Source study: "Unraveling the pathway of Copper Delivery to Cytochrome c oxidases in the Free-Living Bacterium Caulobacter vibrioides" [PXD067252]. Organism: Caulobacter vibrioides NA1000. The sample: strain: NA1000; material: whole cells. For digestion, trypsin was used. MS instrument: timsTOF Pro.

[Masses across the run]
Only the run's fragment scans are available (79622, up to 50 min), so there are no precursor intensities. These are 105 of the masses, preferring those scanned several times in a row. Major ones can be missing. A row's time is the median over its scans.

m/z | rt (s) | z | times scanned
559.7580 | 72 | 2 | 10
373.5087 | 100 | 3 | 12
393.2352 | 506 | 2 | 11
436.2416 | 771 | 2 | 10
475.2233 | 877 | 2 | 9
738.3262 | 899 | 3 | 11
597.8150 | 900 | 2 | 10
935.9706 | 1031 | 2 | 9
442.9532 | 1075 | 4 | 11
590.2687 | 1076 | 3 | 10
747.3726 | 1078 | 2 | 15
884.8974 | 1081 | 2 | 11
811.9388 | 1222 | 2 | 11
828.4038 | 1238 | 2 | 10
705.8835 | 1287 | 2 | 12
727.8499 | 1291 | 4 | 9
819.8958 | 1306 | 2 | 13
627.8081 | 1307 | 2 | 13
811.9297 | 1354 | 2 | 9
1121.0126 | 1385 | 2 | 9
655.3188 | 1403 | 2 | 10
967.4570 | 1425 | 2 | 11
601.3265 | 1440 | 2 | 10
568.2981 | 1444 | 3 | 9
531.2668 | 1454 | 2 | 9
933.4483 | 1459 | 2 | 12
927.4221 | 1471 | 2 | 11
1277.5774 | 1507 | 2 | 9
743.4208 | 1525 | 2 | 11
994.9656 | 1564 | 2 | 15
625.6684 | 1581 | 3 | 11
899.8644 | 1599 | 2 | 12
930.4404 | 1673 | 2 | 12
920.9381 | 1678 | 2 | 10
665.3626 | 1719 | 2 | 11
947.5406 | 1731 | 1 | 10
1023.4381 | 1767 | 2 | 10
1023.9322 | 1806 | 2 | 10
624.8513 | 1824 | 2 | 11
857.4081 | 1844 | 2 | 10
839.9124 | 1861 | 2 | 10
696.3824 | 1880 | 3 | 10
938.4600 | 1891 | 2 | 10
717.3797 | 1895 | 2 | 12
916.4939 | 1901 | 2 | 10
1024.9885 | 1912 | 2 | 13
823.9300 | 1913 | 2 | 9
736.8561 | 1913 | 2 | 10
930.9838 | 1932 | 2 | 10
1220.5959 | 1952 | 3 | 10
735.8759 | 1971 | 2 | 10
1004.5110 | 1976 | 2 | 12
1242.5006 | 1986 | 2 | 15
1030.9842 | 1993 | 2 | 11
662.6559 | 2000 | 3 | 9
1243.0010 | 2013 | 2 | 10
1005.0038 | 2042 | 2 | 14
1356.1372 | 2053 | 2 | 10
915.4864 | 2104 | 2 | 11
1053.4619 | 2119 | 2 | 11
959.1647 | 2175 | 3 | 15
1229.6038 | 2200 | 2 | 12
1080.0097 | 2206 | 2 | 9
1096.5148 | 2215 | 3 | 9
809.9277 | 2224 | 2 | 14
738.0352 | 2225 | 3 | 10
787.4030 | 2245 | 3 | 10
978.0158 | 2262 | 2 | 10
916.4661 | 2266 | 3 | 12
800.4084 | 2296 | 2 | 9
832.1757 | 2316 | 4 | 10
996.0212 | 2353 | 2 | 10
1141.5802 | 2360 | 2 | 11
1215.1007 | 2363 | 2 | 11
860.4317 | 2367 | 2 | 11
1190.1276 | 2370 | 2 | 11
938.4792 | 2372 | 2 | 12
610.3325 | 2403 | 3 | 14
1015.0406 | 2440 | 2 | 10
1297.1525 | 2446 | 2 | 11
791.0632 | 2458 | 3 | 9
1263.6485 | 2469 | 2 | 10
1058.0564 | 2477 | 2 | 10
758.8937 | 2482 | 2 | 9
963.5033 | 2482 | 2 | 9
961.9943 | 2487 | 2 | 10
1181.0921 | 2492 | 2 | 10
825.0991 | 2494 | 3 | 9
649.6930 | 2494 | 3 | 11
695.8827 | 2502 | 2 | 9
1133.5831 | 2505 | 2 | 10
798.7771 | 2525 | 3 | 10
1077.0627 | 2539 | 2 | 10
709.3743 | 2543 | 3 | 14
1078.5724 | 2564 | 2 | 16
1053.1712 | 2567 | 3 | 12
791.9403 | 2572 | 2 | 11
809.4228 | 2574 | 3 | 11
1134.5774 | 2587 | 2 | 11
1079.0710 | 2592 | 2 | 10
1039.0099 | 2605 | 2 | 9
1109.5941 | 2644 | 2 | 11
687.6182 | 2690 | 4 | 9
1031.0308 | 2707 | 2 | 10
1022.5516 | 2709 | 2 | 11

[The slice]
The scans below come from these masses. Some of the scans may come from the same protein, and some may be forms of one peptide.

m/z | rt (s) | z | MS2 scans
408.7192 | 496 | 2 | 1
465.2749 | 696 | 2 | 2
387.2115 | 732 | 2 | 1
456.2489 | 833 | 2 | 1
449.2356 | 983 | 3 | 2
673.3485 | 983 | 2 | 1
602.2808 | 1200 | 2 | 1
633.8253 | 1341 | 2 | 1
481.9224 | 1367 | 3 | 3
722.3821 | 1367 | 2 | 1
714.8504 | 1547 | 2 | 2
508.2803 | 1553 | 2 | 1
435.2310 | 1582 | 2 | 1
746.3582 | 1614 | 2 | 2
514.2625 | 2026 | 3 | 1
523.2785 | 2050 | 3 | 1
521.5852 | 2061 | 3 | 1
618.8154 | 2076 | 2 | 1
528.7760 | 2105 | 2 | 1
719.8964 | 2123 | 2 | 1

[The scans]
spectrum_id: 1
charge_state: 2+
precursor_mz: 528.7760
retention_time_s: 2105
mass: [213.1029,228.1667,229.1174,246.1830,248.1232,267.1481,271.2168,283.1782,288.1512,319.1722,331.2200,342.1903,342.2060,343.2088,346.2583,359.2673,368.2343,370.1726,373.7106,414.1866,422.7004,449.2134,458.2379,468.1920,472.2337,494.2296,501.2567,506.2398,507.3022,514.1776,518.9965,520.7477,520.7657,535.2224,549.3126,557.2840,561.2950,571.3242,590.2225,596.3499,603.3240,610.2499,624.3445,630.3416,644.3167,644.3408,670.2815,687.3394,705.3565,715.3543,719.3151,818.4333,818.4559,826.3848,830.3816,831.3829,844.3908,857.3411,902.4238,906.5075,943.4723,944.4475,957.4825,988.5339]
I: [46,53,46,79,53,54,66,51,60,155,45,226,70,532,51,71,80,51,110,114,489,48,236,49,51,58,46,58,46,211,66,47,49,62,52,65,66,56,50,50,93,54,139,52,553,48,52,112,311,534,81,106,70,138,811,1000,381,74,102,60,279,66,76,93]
Best match: ILDAWDPAR
Conf.: high
Other possibilities: none found
Protein: Ribosomal RNA small subunit methyltransferase E (CCNA_03528, A0A0H3CF65)
Fragment ions: 342.2060 -> b3; 343.2088 -> y3; 458.2379 -> y4; 472.2337 -> y8(2+); 644.3167 -> y5; 715.3543 -> y6; 830.3816 -> y7; 943.4723 -> y8

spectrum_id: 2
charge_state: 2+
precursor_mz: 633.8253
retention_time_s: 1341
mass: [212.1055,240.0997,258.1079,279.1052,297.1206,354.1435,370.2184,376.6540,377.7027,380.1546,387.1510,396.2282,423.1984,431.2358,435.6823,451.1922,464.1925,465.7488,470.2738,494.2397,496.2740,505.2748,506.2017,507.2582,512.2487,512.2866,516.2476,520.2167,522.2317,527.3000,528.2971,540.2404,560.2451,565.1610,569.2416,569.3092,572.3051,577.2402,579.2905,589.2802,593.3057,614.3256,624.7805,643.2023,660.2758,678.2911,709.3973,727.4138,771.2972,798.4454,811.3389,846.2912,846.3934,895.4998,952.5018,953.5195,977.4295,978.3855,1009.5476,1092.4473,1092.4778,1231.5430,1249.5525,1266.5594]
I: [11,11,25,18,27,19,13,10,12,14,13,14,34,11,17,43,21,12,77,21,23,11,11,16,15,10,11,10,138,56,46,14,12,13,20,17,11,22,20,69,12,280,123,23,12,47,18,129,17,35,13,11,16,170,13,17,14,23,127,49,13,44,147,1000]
Best match: EQGGPALSGPPTR
Conf.: high
Other possibilities: none found
Protein: histidine kinase (CCNA_00665, A0A0H3C5B0)
Fragment ions: 240.0997 -> b2-H2O; 258.1079 -> b2; 297.1206 -> b3-H2O; 354.1435 -> b4-H2O; 451.1922 -> b5-H2O; 470.2738 -> y4; 496.2740 -> y11-H2O(2+); 505.2748 -> y11(2+); 512.2487 -> a6; 522.2317 -> b6-H2O; 527.3000 -> y5; 540.2404 -> b6; 569.3092 -> y12(2+); 614.3256 -> y6; 709.3973 -> y7-H2O; 727.4138 -> y7; 798.4454 -> y8; 895.4998 -> y9; 1009.5476 -> y11

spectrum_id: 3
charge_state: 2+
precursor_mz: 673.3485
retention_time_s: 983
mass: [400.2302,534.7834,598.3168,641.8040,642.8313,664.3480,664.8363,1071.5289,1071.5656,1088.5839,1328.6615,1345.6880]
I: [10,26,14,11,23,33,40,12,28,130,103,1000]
Best match: AADHTHVRPWR
Conf.: low
Other possibilities: none found
Protein: 4-hydroxy-3-methylbut-2-en-1-yl diphosphate synthase (flavodoxin) (ispG, Q9A9W0), if the peptide is right
Fragment ions: 664.3480 -> p-H2O(2+); 664.8363 -> p-NH3(2+); 1071.5656 -> y8-NH3; 1088.5839 -> y8; 1345.6880 -> p

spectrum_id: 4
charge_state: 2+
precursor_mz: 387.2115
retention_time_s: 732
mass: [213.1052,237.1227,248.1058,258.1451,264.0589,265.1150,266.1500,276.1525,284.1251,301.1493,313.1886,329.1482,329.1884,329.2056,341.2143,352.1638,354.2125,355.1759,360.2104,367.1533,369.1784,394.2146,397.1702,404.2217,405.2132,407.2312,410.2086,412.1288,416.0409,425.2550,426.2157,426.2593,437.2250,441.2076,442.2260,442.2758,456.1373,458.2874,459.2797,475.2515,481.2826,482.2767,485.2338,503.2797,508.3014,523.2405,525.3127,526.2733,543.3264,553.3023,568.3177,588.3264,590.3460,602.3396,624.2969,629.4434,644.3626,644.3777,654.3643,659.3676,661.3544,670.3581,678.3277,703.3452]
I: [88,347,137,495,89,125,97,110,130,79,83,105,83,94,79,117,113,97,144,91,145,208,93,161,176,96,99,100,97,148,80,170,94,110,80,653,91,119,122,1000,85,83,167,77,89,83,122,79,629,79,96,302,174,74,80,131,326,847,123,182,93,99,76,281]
Best match: NALAQEK
Conf.: fairly high
Other possibilities: none found
Protein: Signal recognition particle receptor FtsY (ftsY, A0A0H3CEE0)
Fragment ions: 258.1451 -> y2-H2O; 276.1525 -> y2; 404.2217 -> y3; 442.2260 -> int(LAQE); 475.2515 -> y4; 588.3264 -> y5; 659.3676 -> y6

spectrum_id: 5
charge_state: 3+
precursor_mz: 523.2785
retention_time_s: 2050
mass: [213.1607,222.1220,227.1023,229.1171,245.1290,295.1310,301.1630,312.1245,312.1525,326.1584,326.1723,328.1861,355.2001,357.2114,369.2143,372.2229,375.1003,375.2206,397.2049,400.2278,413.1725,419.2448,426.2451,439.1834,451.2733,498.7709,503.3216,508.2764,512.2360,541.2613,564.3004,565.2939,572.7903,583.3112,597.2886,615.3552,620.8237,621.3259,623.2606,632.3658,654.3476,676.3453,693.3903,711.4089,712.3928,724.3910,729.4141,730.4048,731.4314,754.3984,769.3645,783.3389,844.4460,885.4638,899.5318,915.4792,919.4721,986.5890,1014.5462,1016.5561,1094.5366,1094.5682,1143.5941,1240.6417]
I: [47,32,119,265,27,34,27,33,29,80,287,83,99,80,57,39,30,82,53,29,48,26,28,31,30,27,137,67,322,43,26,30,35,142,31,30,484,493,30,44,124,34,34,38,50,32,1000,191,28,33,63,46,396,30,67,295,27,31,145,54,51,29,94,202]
Best match: LDVPEVADPEKLDK
Conf.: high
Other possibilities: none found
Protein: Ribosomal RNA small subunit methyltransferase E (CCNA_03528, A0A0H3CF65)
Fragment ions: 227.1023 -> int(PE); 229.1171 -> b2; 326.1723 -> int(VPE); 328.1861 -> b3; 355.2001 -> int(PEK); 357.2114 -> y3-H2O; 375.2206 -> y3; 397.2049 -> int(PEVA); 498.7709 -> y9-H2O(2+); 503.3216 -> y4; 512.2360 -> int(PEVAD); 583.3112 -> int(PEKLD); 620.8237 -> y11(2+); 621.3259 -> y11(2+) 13C; 632.3658 -> y5; 711.4089 -> y6-H2O; 712.3928 -> y6-NH3; 724.3910 -> b7; 729.4141 -> y6; 844.4460 -> y7; 915.4792 -> y8; 1014.5462 -> y9; 1143.5941 -> y10; 1240.6417 -> y11

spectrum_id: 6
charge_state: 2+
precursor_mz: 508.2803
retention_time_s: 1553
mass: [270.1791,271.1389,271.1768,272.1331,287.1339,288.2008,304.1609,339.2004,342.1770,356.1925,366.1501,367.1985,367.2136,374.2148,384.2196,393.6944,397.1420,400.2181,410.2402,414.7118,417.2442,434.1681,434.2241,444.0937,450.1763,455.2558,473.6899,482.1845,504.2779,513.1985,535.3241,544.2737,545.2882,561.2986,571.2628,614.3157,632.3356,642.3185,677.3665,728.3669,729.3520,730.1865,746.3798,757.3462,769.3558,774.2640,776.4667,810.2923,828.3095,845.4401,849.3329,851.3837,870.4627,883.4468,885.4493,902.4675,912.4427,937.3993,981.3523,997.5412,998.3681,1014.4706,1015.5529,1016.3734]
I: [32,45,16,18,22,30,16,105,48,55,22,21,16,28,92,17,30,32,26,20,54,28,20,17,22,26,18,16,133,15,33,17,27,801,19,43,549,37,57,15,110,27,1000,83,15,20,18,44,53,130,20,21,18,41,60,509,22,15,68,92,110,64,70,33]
Best match: IGVNAGSLER
Conf.: high
Other possibilities: none found
Protein: 4-hydroxy-3-methylbut-2-en-1-yl diphosphate synthase (flavodoxin) (ispG, Q9A9W0)
Fragment ions: 270.1791 -> b3; 271.1389 -> int(GVN); 287.1339 -> y2-NH3; 304.1609 -> y2; 342.1770 -> int(GVNA); 367.1985 -> b4-NH3; 384.2196 -> b4; 400.2181 -> y3-NH3; 414.7118 -> y8-NH3(2+); 417.2442 -> y3; 455.2558 -> b5; 504.2779 -> y4; 544.2737 -> y5-NH3; 561.2986 -> y5; 614.3157 -> y6-H2O; 632.3356 -> y6; 728.3669 -> y7-H2O; 729.3520 -> y7-NH3; 746.3798 -> y7; 845.4401 -> y8; 885.4493 -> y9-NH3; 902.4675 -> y9; 1015.5529 -> p

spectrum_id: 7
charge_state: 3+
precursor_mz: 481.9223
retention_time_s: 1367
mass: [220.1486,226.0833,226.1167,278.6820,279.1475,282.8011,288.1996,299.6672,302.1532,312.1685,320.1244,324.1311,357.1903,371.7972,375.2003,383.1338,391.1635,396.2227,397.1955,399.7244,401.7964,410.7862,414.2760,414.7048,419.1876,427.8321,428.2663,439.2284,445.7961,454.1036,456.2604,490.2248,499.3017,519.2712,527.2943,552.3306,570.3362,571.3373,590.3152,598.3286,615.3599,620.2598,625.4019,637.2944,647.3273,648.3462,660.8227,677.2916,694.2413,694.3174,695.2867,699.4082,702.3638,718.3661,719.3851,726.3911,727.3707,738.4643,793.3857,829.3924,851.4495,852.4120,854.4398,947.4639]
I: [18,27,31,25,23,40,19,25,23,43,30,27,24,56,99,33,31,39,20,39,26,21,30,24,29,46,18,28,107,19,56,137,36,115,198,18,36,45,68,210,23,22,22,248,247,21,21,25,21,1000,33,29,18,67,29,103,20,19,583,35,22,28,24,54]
Best match: RGIEAAQAGAAC(cam)LR
Conf.: high
Other possibilities: none found
Protein: 4-hydroxy-3-methylbut-2-en-1-yl diphosphate synthase (flavodoxin) (ispG, Q9A9W0)
Fragment ions: 288.1996 -> y2; 299.6672 -> b6(2+); 439.2284 -> b4-NH3; 456.2604 -> b4; 499.3017 -> a5; 519.2712 -> y4; 527.2943 -> b5; 570.3362 -> a6; 590.3152 -> y5; 598.3286 -> b6; 647.3273 -> y6; 718.3661 -> y7; 726.3911 -> b7; 829.3924 -> y8-NH3; 854.4398 -> b9

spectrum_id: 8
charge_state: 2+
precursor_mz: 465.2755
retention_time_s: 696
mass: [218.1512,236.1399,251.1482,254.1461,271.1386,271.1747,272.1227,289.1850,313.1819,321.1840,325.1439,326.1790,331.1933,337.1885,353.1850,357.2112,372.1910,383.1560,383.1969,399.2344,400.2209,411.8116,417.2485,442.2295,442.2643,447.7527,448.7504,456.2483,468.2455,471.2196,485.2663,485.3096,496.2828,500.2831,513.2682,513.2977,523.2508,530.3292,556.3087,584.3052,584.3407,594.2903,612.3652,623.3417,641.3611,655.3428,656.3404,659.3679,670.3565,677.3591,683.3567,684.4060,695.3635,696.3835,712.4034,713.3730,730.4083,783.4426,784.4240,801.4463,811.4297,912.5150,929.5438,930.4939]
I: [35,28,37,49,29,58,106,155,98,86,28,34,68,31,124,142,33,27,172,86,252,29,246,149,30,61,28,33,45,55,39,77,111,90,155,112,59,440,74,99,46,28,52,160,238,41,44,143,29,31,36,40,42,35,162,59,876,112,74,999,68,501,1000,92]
Best match: KAAEIQAAK
Conf.: high
Other possibilities: none found
Protein: 4-hydroxy-3-methylbut-2-en-1-yl diphosphate synthase (flavodoxin) (ispG, Q9A9W0)
Fragment ions: 218.1512 -> y2; 254.1461 -> b3-NH3; 271.1386 -> int(QAA); 271.1747 -> b3; 272.1227 -> int(AAE); 289.1850 -> y3; 321.1840 -> b6(2+); 383.1969 -> b4-NH3; 399.2344 -> y4-H2O; 400.2209 -> b4; 417.2485 -> y4; 442.2295 -> int(AEIQ); 485.3096 -> a5; 496.2828 -> b5-NH3; 513.2977 -> b5; 530.3292 -> y5; 623.3417 -> b6-H2O; 641.3611 -> b6; 659.3679 -> y6; 684.4060 -> a7; 695.3635 -> b7-NH3; 712.4034 -> b7; 713.3730 -> y7-NH3; 730.4083 -> y7; 783.4426 -> b8; 784.4240 -> y8-NH3; 801.4463 -> y8; 929.5438 -> p

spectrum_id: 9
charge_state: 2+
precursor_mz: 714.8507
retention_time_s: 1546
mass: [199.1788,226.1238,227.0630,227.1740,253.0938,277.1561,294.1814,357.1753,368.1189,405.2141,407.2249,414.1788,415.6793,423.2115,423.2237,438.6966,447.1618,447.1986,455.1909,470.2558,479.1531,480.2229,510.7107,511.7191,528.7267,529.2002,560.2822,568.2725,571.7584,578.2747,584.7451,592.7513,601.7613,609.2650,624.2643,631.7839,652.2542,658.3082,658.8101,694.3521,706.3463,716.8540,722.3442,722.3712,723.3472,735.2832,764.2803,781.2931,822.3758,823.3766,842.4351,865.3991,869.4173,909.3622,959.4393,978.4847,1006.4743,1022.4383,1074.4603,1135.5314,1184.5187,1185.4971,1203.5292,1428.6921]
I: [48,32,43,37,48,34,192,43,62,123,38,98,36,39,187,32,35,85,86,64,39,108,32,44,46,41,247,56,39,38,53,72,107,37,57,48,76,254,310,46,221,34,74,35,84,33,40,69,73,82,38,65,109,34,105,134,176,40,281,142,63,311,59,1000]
Best match: ILQDHDFHEFK
Conf.: high
Other possibilities: none found
Protein: 4-hydroxy-3-methylbut-2-en-1-yl diphosphate synthase (flavodoxin) (ispG, Q9A9W0)
Fragment ions: 199.1788 -> a2; 227.1740 -> b2; 253.0938 -> int(DH); 277.1561 -> y2-NH3; 294.1814 -> y2; 357.1753 -> int(LQD); 368.1189 -> int(DHD); 405.2141 -> y3-H2O; 414.1788 -> int(FHE); 423.2237 -> y3; 470.2558 -> b4; 480.2229 -> y7(2+); 528.7267 -> y8-H2O(2+); 529.2002 -> int(DFHE); 560.2822 -> y4; 592.7513 -> y9-H2O(2+); 601.7613 -> y9(2+); 658.3082 -> y10(2+); 658.8101 -> y10(2+) 13C; 694.3521 -> a6; 706.3463 -> p-NH3(2+); 722.3442 -> b6; 822.3758 -> y6; 869.4173 -> b7; 959.4393 -> y7; 978.4847 -> a8; 1006.4743 -> b8; 1074.4603 -> y8; 1135.5314 -> b9; 1184.5187 -> y9-H2O; 1185.4971 -> y9-NH3; 1428.6921 -> p

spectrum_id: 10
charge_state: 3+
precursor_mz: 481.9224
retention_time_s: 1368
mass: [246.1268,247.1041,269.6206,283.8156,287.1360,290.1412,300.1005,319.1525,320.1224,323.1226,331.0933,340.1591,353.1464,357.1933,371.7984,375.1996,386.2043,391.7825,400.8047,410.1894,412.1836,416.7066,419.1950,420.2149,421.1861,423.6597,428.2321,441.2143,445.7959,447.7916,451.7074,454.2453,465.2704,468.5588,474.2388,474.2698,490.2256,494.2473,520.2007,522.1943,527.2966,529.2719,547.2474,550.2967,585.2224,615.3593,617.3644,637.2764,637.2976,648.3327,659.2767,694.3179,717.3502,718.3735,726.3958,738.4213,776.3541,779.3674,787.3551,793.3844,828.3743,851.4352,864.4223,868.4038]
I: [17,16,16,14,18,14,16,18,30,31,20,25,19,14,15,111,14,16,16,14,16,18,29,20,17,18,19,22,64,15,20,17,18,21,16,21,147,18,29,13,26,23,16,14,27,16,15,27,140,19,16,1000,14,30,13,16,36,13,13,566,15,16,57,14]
Same precursor as scan 7 and at about the same time. Recurring here: scan 7's b5, b7 and y7.
Best match: RGIEAAQAGAAC(cam)LR
Conf.: low
Other possibilities: none found
Protein: 4-hydroxy-3-methylbut-2-en-1-yl diphosphate synthase (flavodoxin) (ispG, Q9A9W0), if the peptide is right
Fragment ions: 454.2453 -> b10-H2O(2+); 527.2966 -> b5; 718.3735 -> y7; 726.3958 -> b7

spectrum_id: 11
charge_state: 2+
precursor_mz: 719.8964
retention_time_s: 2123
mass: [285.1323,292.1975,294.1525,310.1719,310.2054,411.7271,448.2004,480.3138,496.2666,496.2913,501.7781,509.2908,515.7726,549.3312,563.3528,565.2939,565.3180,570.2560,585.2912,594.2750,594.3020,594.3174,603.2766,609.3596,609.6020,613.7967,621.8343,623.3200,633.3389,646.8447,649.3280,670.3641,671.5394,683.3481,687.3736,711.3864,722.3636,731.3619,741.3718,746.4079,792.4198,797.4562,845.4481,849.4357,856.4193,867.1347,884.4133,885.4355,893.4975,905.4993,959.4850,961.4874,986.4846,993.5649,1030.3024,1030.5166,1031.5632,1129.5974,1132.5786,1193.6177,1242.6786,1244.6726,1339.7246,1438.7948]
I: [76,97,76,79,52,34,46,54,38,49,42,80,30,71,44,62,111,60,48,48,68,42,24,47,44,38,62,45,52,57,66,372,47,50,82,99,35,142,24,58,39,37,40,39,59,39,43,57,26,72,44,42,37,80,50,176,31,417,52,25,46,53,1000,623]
Best match: VPLVADIHFHYK
Conf.: high
Other possibilities: none found
Protein: 4-hydroxy-3-methylbut-2-en-1-yl diphosphate synthase (flavodoxin) (ispG, Q9A9W0)
Fragment ions: 292.1975 -> b3-H2O; 310.1719 -> y2; 448.2004 -> int(FHY); 480.3138 -> b5; 565.2939 -> y9(2+); 565.3180 -> b10(2+); 594.3020 -> y4; 609.3596 -> int(PLVADI); 621.8343 -> y10(2+); 646.8447 -> b11(2+); 670.3641 -> y11(2+); 711.3864 -> p-NH3(2+); 731.3619 -> y5; 959.4850 -> y7; 1030.5166 -> y8; 1129.5974 -> b10; 1242.6786 -> y10; 1339.7246 -> y11; 1438.7948 -> p

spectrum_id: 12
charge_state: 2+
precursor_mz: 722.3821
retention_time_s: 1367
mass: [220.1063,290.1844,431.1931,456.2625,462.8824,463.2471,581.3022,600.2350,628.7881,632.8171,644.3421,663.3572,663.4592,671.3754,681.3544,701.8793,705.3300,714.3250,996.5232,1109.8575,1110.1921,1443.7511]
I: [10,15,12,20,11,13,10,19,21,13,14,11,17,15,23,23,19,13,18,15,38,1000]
Best match: RGIEAAQAGAAC(cam)LR
Conf.: low
Other possibilities: none found
Protein: 4-hydroxy-3-methylbut-2-en-1-yl diphosphate synthase (flavodoxin) (ispG, Q9A9W0), if the peptide is right
Fragment ions: 456.2625 -> b4; 463.2471 -> b10(2+); 581.3022 -> b6-NH3; 996.5232 -> b11; 1443.7511 -> p

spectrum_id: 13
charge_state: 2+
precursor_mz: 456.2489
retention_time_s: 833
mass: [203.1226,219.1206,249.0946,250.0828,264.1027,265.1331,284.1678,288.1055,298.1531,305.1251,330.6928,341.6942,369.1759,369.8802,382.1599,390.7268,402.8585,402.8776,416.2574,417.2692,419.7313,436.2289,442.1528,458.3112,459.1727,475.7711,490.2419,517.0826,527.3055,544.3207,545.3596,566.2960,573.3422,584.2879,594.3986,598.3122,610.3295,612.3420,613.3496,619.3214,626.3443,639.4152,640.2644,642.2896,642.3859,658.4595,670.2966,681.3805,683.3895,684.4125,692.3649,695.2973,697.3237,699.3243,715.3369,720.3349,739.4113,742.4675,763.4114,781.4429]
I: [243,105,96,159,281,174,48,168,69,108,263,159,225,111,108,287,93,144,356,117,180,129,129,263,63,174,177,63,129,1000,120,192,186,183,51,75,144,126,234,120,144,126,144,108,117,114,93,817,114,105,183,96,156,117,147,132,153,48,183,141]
Best match: MVHQGLAR
Conf.: high
Other possibilities: none found
Protein: histidine kinase (CCNA_00665, A0A0H3C5B0)
Fragment ions: 203.1226 -> a2; 390.7268 -> y7(2+); 416.2574 -> y4; 436.2289 -> int(HQGL); 544.3207 -> y5; 681.3805 -> y6; 763.4114 -> y7-NH3

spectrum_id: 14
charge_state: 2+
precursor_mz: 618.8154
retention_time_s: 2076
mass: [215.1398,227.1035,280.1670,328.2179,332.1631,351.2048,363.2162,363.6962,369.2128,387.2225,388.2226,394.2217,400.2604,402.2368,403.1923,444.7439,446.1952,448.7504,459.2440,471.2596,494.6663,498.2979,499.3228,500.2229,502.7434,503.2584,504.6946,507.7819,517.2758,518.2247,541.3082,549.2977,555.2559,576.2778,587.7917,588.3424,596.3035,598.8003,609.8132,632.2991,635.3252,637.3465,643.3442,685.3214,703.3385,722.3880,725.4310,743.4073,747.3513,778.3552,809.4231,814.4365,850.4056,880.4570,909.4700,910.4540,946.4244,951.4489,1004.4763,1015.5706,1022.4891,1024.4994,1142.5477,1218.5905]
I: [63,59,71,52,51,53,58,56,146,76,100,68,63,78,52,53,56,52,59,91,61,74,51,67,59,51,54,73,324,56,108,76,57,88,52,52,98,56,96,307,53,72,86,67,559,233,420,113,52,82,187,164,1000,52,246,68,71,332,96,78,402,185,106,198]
Best match: TLATFADDVAGR
Conf.: high
Other possibilities: none found
Protein: histidine kinase (CCNA_00665, A0A0H3C5B0)
Fragment ions: 215.1398 -> b2; 369.2128 -> b4-H2O; 387.2225 -> b4; 502.7434 -> y10-H2O(2+); 517.2758 -> y5; 609.8132 -> p-H2O(2+); 632.2991 -> y6; 685.3214 -> y7-H2O; 703.3385 -> y7; 850.4056 -> y8; 951.4489 -> y9; 1004.4763 -> y10-H2O; 1022.4891 -> y10

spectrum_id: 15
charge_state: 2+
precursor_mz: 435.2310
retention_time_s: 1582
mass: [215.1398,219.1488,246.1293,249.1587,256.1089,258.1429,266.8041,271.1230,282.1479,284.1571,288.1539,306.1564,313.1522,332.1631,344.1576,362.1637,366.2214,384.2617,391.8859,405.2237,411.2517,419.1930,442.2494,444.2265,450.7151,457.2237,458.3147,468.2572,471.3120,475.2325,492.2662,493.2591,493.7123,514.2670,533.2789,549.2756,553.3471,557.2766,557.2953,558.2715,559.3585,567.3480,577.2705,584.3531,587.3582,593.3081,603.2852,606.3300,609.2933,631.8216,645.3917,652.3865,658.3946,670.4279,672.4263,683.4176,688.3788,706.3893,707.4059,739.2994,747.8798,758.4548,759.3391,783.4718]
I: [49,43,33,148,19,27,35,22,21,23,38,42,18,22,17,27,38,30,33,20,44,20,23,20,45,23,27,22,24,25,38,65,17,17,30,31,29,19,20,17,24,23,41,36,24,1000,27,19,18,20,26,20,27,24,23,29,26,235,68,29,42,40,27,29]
Best match: YLTSVMR
Conf.: high
Other possibilities: none found
Protein: Ribosomal RNA small subunit methyltransferase E (CCNA_03528, A0A0H3CF65)
Fragment ions: 215.1398 -> int(LT); 249.1587 -> a2; 288.1539 -> y5-H2O(2+); 306.1564 -> y2; 405.2237 -> y3; 419.1930 -> int(TSVM); 475.2325 -> y4-NH3; 492.2662 -> y4; 593.3081 -> y5; 688.3788 -> y6-H2O; 706.3893 -> y6

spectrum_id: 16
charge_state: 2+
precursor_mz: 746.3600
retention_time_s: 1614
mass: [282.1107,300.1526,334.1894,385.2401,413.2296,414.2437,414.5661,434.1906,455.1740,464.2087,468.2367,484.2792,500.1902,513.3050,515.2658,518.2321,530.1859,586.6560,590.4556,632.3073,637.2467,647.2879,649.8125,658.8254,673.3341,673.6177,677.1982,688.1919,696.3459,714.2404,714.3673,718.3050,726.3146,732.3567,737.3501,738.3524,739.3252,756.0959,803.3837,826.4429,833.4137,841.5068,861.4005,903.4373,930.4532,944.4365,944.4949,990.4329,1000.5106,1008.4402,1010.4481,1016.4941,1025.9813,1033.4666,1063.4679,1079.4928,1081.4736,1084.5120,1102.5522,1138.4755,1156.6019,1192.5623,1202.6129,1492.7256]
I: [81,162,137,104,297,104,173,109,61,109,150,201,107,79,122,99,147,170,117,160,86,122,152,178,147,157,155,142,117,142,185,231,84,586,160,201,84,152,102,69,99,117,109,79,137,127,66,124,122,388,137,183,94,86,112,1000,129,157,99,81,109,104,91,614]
Best match: LDAIAM(ox)EAAEQTGR
Conf.: fairly high
Other possibilities: none found
Protein: Ribosomal RNA small subunit methyltransferase E (CCNA_03528, A0A0H3CF65)
Fragment ions: 300.1526 -> b3; 484.2792 -> b5; 632.3073 -> y12(2+); 732.3567 -> y7; 737.3501 -> p-H2O(2+); 861.4005 -> y8; 944.4365 -> y9-CH4SO; 990.4329 -> y9-H2O; 1008.4402 -> y9; 1079.4928 -> y10; 1192.5623 -> y11

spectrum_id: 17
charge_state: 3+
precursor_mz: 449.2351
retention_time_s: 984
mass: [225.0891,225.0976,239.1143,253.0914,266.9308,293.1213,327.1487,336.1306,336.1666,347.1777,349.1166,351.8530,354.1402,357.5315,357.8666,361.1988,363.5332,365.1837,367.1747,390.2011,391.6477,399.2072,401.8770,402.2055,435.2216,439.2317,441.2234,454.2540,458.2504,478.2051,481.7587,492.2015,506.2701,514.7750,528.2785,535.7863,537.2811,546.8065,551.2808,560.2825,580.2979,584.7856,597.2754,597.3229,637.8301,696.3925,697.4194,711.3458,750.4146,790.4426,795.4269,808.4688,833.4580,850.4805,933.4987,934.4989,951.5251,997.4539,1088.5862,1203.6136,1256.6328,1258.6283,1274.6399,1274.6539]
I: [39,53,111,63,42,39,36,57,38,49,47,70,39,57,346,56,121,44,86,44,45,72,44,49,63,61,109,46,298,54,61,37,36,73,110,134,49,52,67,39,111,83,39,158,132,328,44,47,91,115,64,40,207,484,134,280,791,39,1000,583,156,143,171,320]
Best match: AADHTHVRPWR
Conf.: high
Other possibilities: none found
Protein: 4-hydroxy-3-methylbut-2-en-1-yl diphosphate synthase (flavodoxin) (ispG, Q9A9W0)
Fragment ions: 225.0976 -> int(DH-CO); 239.1143 -> int(HT); 253.0914 -> int(DH); 336.1306 -> int(DHT-H2O); 354.1402 -> int(DHT); 361.1988 -> y2; 363.5332 -> y8(3+); 401.8770 -> y9(3+); 441.2234 -> y3-NH3; 458.2504 -> y3; 478.2051 -> b5-H2O; 535.7863 -> y8-H2O(2+); 597.3229 -> y4-NH3; 637.8301 -> y10(2+); 696.3925 -> y5-NH3; 833.4580 -> y6-NH3; 850.4805 -> y6; 934.4989 -> y7-NH3; 951.5251 -> y7; 1088.5862 -> y8; 1203.6136 -> y9; 1256.6328 -> y10-H2O; 1274.6539 -> y10

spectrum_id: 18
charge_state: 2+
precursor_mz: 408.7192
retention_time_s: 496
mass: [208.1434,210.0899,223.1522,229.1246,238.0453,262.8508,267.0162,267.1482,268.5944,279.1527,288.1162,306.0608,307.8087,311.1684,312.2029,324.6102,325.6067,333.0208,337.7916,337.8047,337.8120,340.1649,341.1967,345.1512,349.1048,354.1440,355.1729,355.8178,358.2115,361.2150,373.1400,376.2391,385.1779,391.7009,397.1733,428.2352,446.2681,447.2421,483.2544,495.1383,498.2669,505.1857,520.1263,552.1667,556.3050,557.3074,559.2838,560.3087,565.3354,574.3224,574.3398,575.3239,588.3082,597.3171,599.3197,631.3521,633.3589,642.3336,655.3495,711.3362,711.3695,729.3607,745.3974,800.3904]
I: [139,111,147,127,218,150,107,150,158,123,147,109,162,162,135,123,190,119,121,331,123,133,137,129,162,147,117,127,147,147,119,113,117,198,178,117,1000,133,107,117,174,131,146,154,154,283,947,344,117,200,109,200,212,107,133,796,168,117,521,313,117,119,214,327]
Best match: ANGQAVTR
Conf.: high
Other possibilities: none found
Protein: Methane oxygenase, PmoA family (CCNA_01600, A0A0H3C711)
Fragment ions: 279.1527 -> y5-NH3(2+); 354.1440 -> b4-NH3; 358.2115 -> y3-NH3; 446.2681 -> y4; 557.3074 -> y5-NH3; 574.3224 -> y5; 631.3521 -> y6; 745.3974 -> y7

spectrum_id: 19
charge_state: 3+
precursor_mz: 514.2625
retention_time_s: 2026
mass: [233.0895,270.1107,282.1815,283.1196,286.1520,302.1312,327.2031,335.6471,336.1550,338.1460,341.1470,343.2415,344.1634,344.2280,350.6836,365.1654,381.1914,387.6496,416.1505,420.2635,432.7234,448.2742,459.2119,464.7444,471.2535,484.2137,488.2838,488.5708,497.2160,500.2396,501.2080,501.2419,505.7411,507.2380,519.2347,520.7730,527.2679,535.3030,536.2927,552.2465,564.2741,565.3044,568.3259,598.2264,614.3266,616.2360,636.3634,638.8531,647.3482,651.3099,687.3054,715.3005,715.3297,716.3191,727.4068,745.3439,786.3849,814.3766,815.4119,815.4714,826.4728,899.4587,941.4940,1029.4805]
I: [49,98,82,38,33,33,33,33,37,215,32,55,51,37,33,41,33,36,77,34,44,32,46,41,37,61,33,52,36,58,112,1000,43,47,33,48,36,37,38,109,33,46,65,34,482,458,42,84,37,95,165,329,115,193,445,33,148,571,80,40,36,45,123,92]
Best match: AEHYDVVLIDT(-h2o)AGR
Conf.: low
Other possibilities: AEHYDVVLID(-h2o)TAGR - very low
The doubt is over which residue is modified.
Protein: Signal recognition particle receptor FtsY (ftsY, A0A0H3CEE0)
Fragment ions (top candidate): 270.1107 -> int(DT(-h2o)A); 286.1520 -> y3-NH3; 338.1460 -> b3; 484.2137 -> y5-NH3; 501.2080 -> b4; 501.2419 -> y5; 520.7730 -> b9(2+); 598.2264 -> b5-H2O; 614.3266 -> y6; 616.2360 -> b5; 687.3054 -> a6; 715.3005 -> b6; 727.4068 -> y7; 814.3766 -> b7; 826.4728 -> y8

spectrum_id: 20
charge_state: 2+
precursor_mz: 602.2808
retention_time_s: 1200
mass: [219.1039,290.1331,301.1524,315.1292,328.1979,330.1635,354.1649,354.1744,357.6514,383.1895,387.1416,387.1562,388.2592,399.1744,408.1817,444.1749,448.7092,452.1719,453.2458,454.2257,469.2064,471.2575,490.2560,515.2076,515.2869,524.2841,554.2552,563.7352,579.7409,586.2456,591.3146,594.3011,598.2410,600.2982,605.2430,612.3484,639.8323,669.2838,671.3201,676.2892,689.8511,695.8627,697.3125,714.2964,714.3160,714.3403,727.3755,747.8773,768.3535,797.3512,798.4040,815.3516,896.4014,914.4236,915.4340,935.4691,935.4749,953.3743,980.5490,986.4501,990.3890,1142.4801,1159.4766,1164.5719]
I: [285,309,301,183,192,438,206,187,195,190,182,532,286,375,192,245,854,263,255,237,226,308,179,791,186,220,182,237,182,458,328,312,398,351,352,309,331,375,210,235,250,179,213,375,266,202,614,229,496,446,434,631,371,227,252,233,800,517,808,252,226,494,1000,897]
Best match: AQDEAAQTVAAE
Conf.: high
Other possibilities: none found
Protein: 4-hydroxy-3-methylbut-2-en-1-yl diphosphate synthase (flavodoxin) (ispG, Q9A9W0)
Fragment ions: 290.1331 -> y3; 301.1524 -> int(AQT); 315.1292 -> b3; 444.1749 -> b4; 490.2560 -> y5; 515.2076 -> b5; 586.2456 -> b6; 600.2982 -> y6-H2O; 714.2964 -> b7; 797.3512 -> b8-H2O; 815.3516 -> b8; 896.4014 -> b9-H2O; 914.4236 -> b9; 915.4340 -> b9 13C; 986.4501 -> y10-H2O
Probable co-eluting peptide: KAIDTITAGHADSHQLK [z=3] - 612.3484 -> y5; 727.3755 -> y6; 798.4040 -> y7; 935.4691 -> y8; 1164.5719 -> y11

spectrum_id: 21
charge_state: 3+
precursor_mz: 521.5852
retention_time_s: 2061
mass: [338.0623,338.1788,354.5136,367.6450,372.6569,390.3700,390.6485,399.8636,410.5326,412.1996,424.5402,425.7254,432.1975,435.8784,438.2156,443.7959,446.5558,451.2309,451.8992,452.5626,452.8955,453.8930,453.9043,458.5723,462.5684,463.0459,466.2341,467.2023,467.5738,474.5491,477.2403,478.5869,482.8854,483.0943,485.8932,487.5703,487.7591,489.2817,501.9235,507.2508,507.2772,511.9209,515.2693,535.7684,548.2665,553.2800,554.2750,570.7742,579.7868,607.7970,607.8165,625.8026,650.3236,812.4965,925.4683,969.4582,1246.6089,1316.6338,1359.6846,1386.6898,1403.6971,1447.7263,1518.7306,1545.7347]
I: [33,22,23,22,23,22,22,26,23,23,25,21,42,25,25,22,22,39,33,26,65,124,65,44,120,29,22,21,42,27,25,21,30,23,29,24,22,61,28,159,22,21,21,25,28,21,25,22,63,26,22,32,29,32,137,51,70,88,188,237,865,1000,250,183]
Best match: no confident match

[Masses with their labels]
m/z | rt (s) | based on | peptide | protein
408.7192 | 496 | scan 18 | ANGQAVTR | Methane oxygenase, PmoA family (A0A0H3C711)
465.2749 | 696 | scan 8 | KAAEIQAAK | ispG
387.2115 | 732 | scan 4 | NALAQEK | ftsY
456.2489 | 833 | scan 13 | MVHQGLAR | histidine kinase (A0A0H3C5B0)
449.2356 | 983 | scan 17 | AADHTHVRPWR | ispG
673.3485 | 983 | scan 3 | AADHTHVRPWR (uncertain) | ispG, if the peptide is right
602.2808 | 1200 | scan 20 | AQDEAAQTVAAE | ispG
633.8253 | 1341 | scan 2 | EQGGPALSGPPTR | histidine kinase (A0A0H3C5B0)
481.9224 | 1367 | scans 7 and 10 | RGIEAAQAGAAC(cam)LR | ispG
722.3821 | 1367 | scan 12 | RGIEAAQAGAAC(cam)LR (uncertain) | ispG, if the peptide is right
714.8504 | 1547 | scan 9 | ILQDHDFHEFK | ispG
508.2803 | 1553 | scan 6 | IGVNAGSLER | ispG
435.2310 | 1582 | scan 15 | YLTSVMR | Ribosomal RNA small subunit methyltransferase E (A0A0H3CF65)
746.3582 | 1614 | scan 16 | LDAIAM(ox)EAAEQTGR | Ribosomal RNA small subunit methyltransferase E (A0A0H3CF65)
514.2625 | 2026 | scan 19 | AEHYDVVLIDT(-h2o)AGR (site uncertain) | ftsY
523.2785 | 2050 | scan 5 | LDVPEVADPEKLDK | Ribosomal RNA small subunit methyltransferase E (A0A0H3CF65)
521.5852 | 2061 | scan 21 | unknown | -
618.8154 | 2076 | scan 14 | TLATFADDVAGR | histidine kinase (A0A0H3C5B0)
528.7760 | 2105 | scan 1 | ILDAWDPAR | Ribosomal RNA small subunit methyltransferase E (A0A0H3CF65)
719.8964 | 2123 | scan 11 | VPLVADIHFHYK | ispG

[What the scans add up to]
- Scans 1, 5, 15 and 16: 4 peptides of Ribosomal RNA small subunit methyltransferase E (CCNA_03528, A0A0H3CF65). These scans cover residues 25-31 and 122-158 of its 238 residues.
- Scans 2, 13 and 14: 3 peptides of histidine kinase (CCNA_00665, A0A0H3C5B0). These scans cover residues 250-261, 324-336 and 343-350 of its 381 residues.
- Scans 4 and 19: 2 peptides of Signal recognition particle receptor FtsY (ftsY, A0A0H3CEE0). These scans cover residues 189-202 and 242-248 of its 313 residues.
- Scans 6, 7, 8, 9, 11, 17 and 20: 7 peptides of 4-hydroxy-3-methylbut-2-en-1-yl diphosphate synthase (flavodoxin) (ispG, Q9A9W0). These scans cover residues 2-12, 88-113, 141-150, 174-184 and 363-383 of its 383 residues. Scans 3, 10 and 12 may belong here too.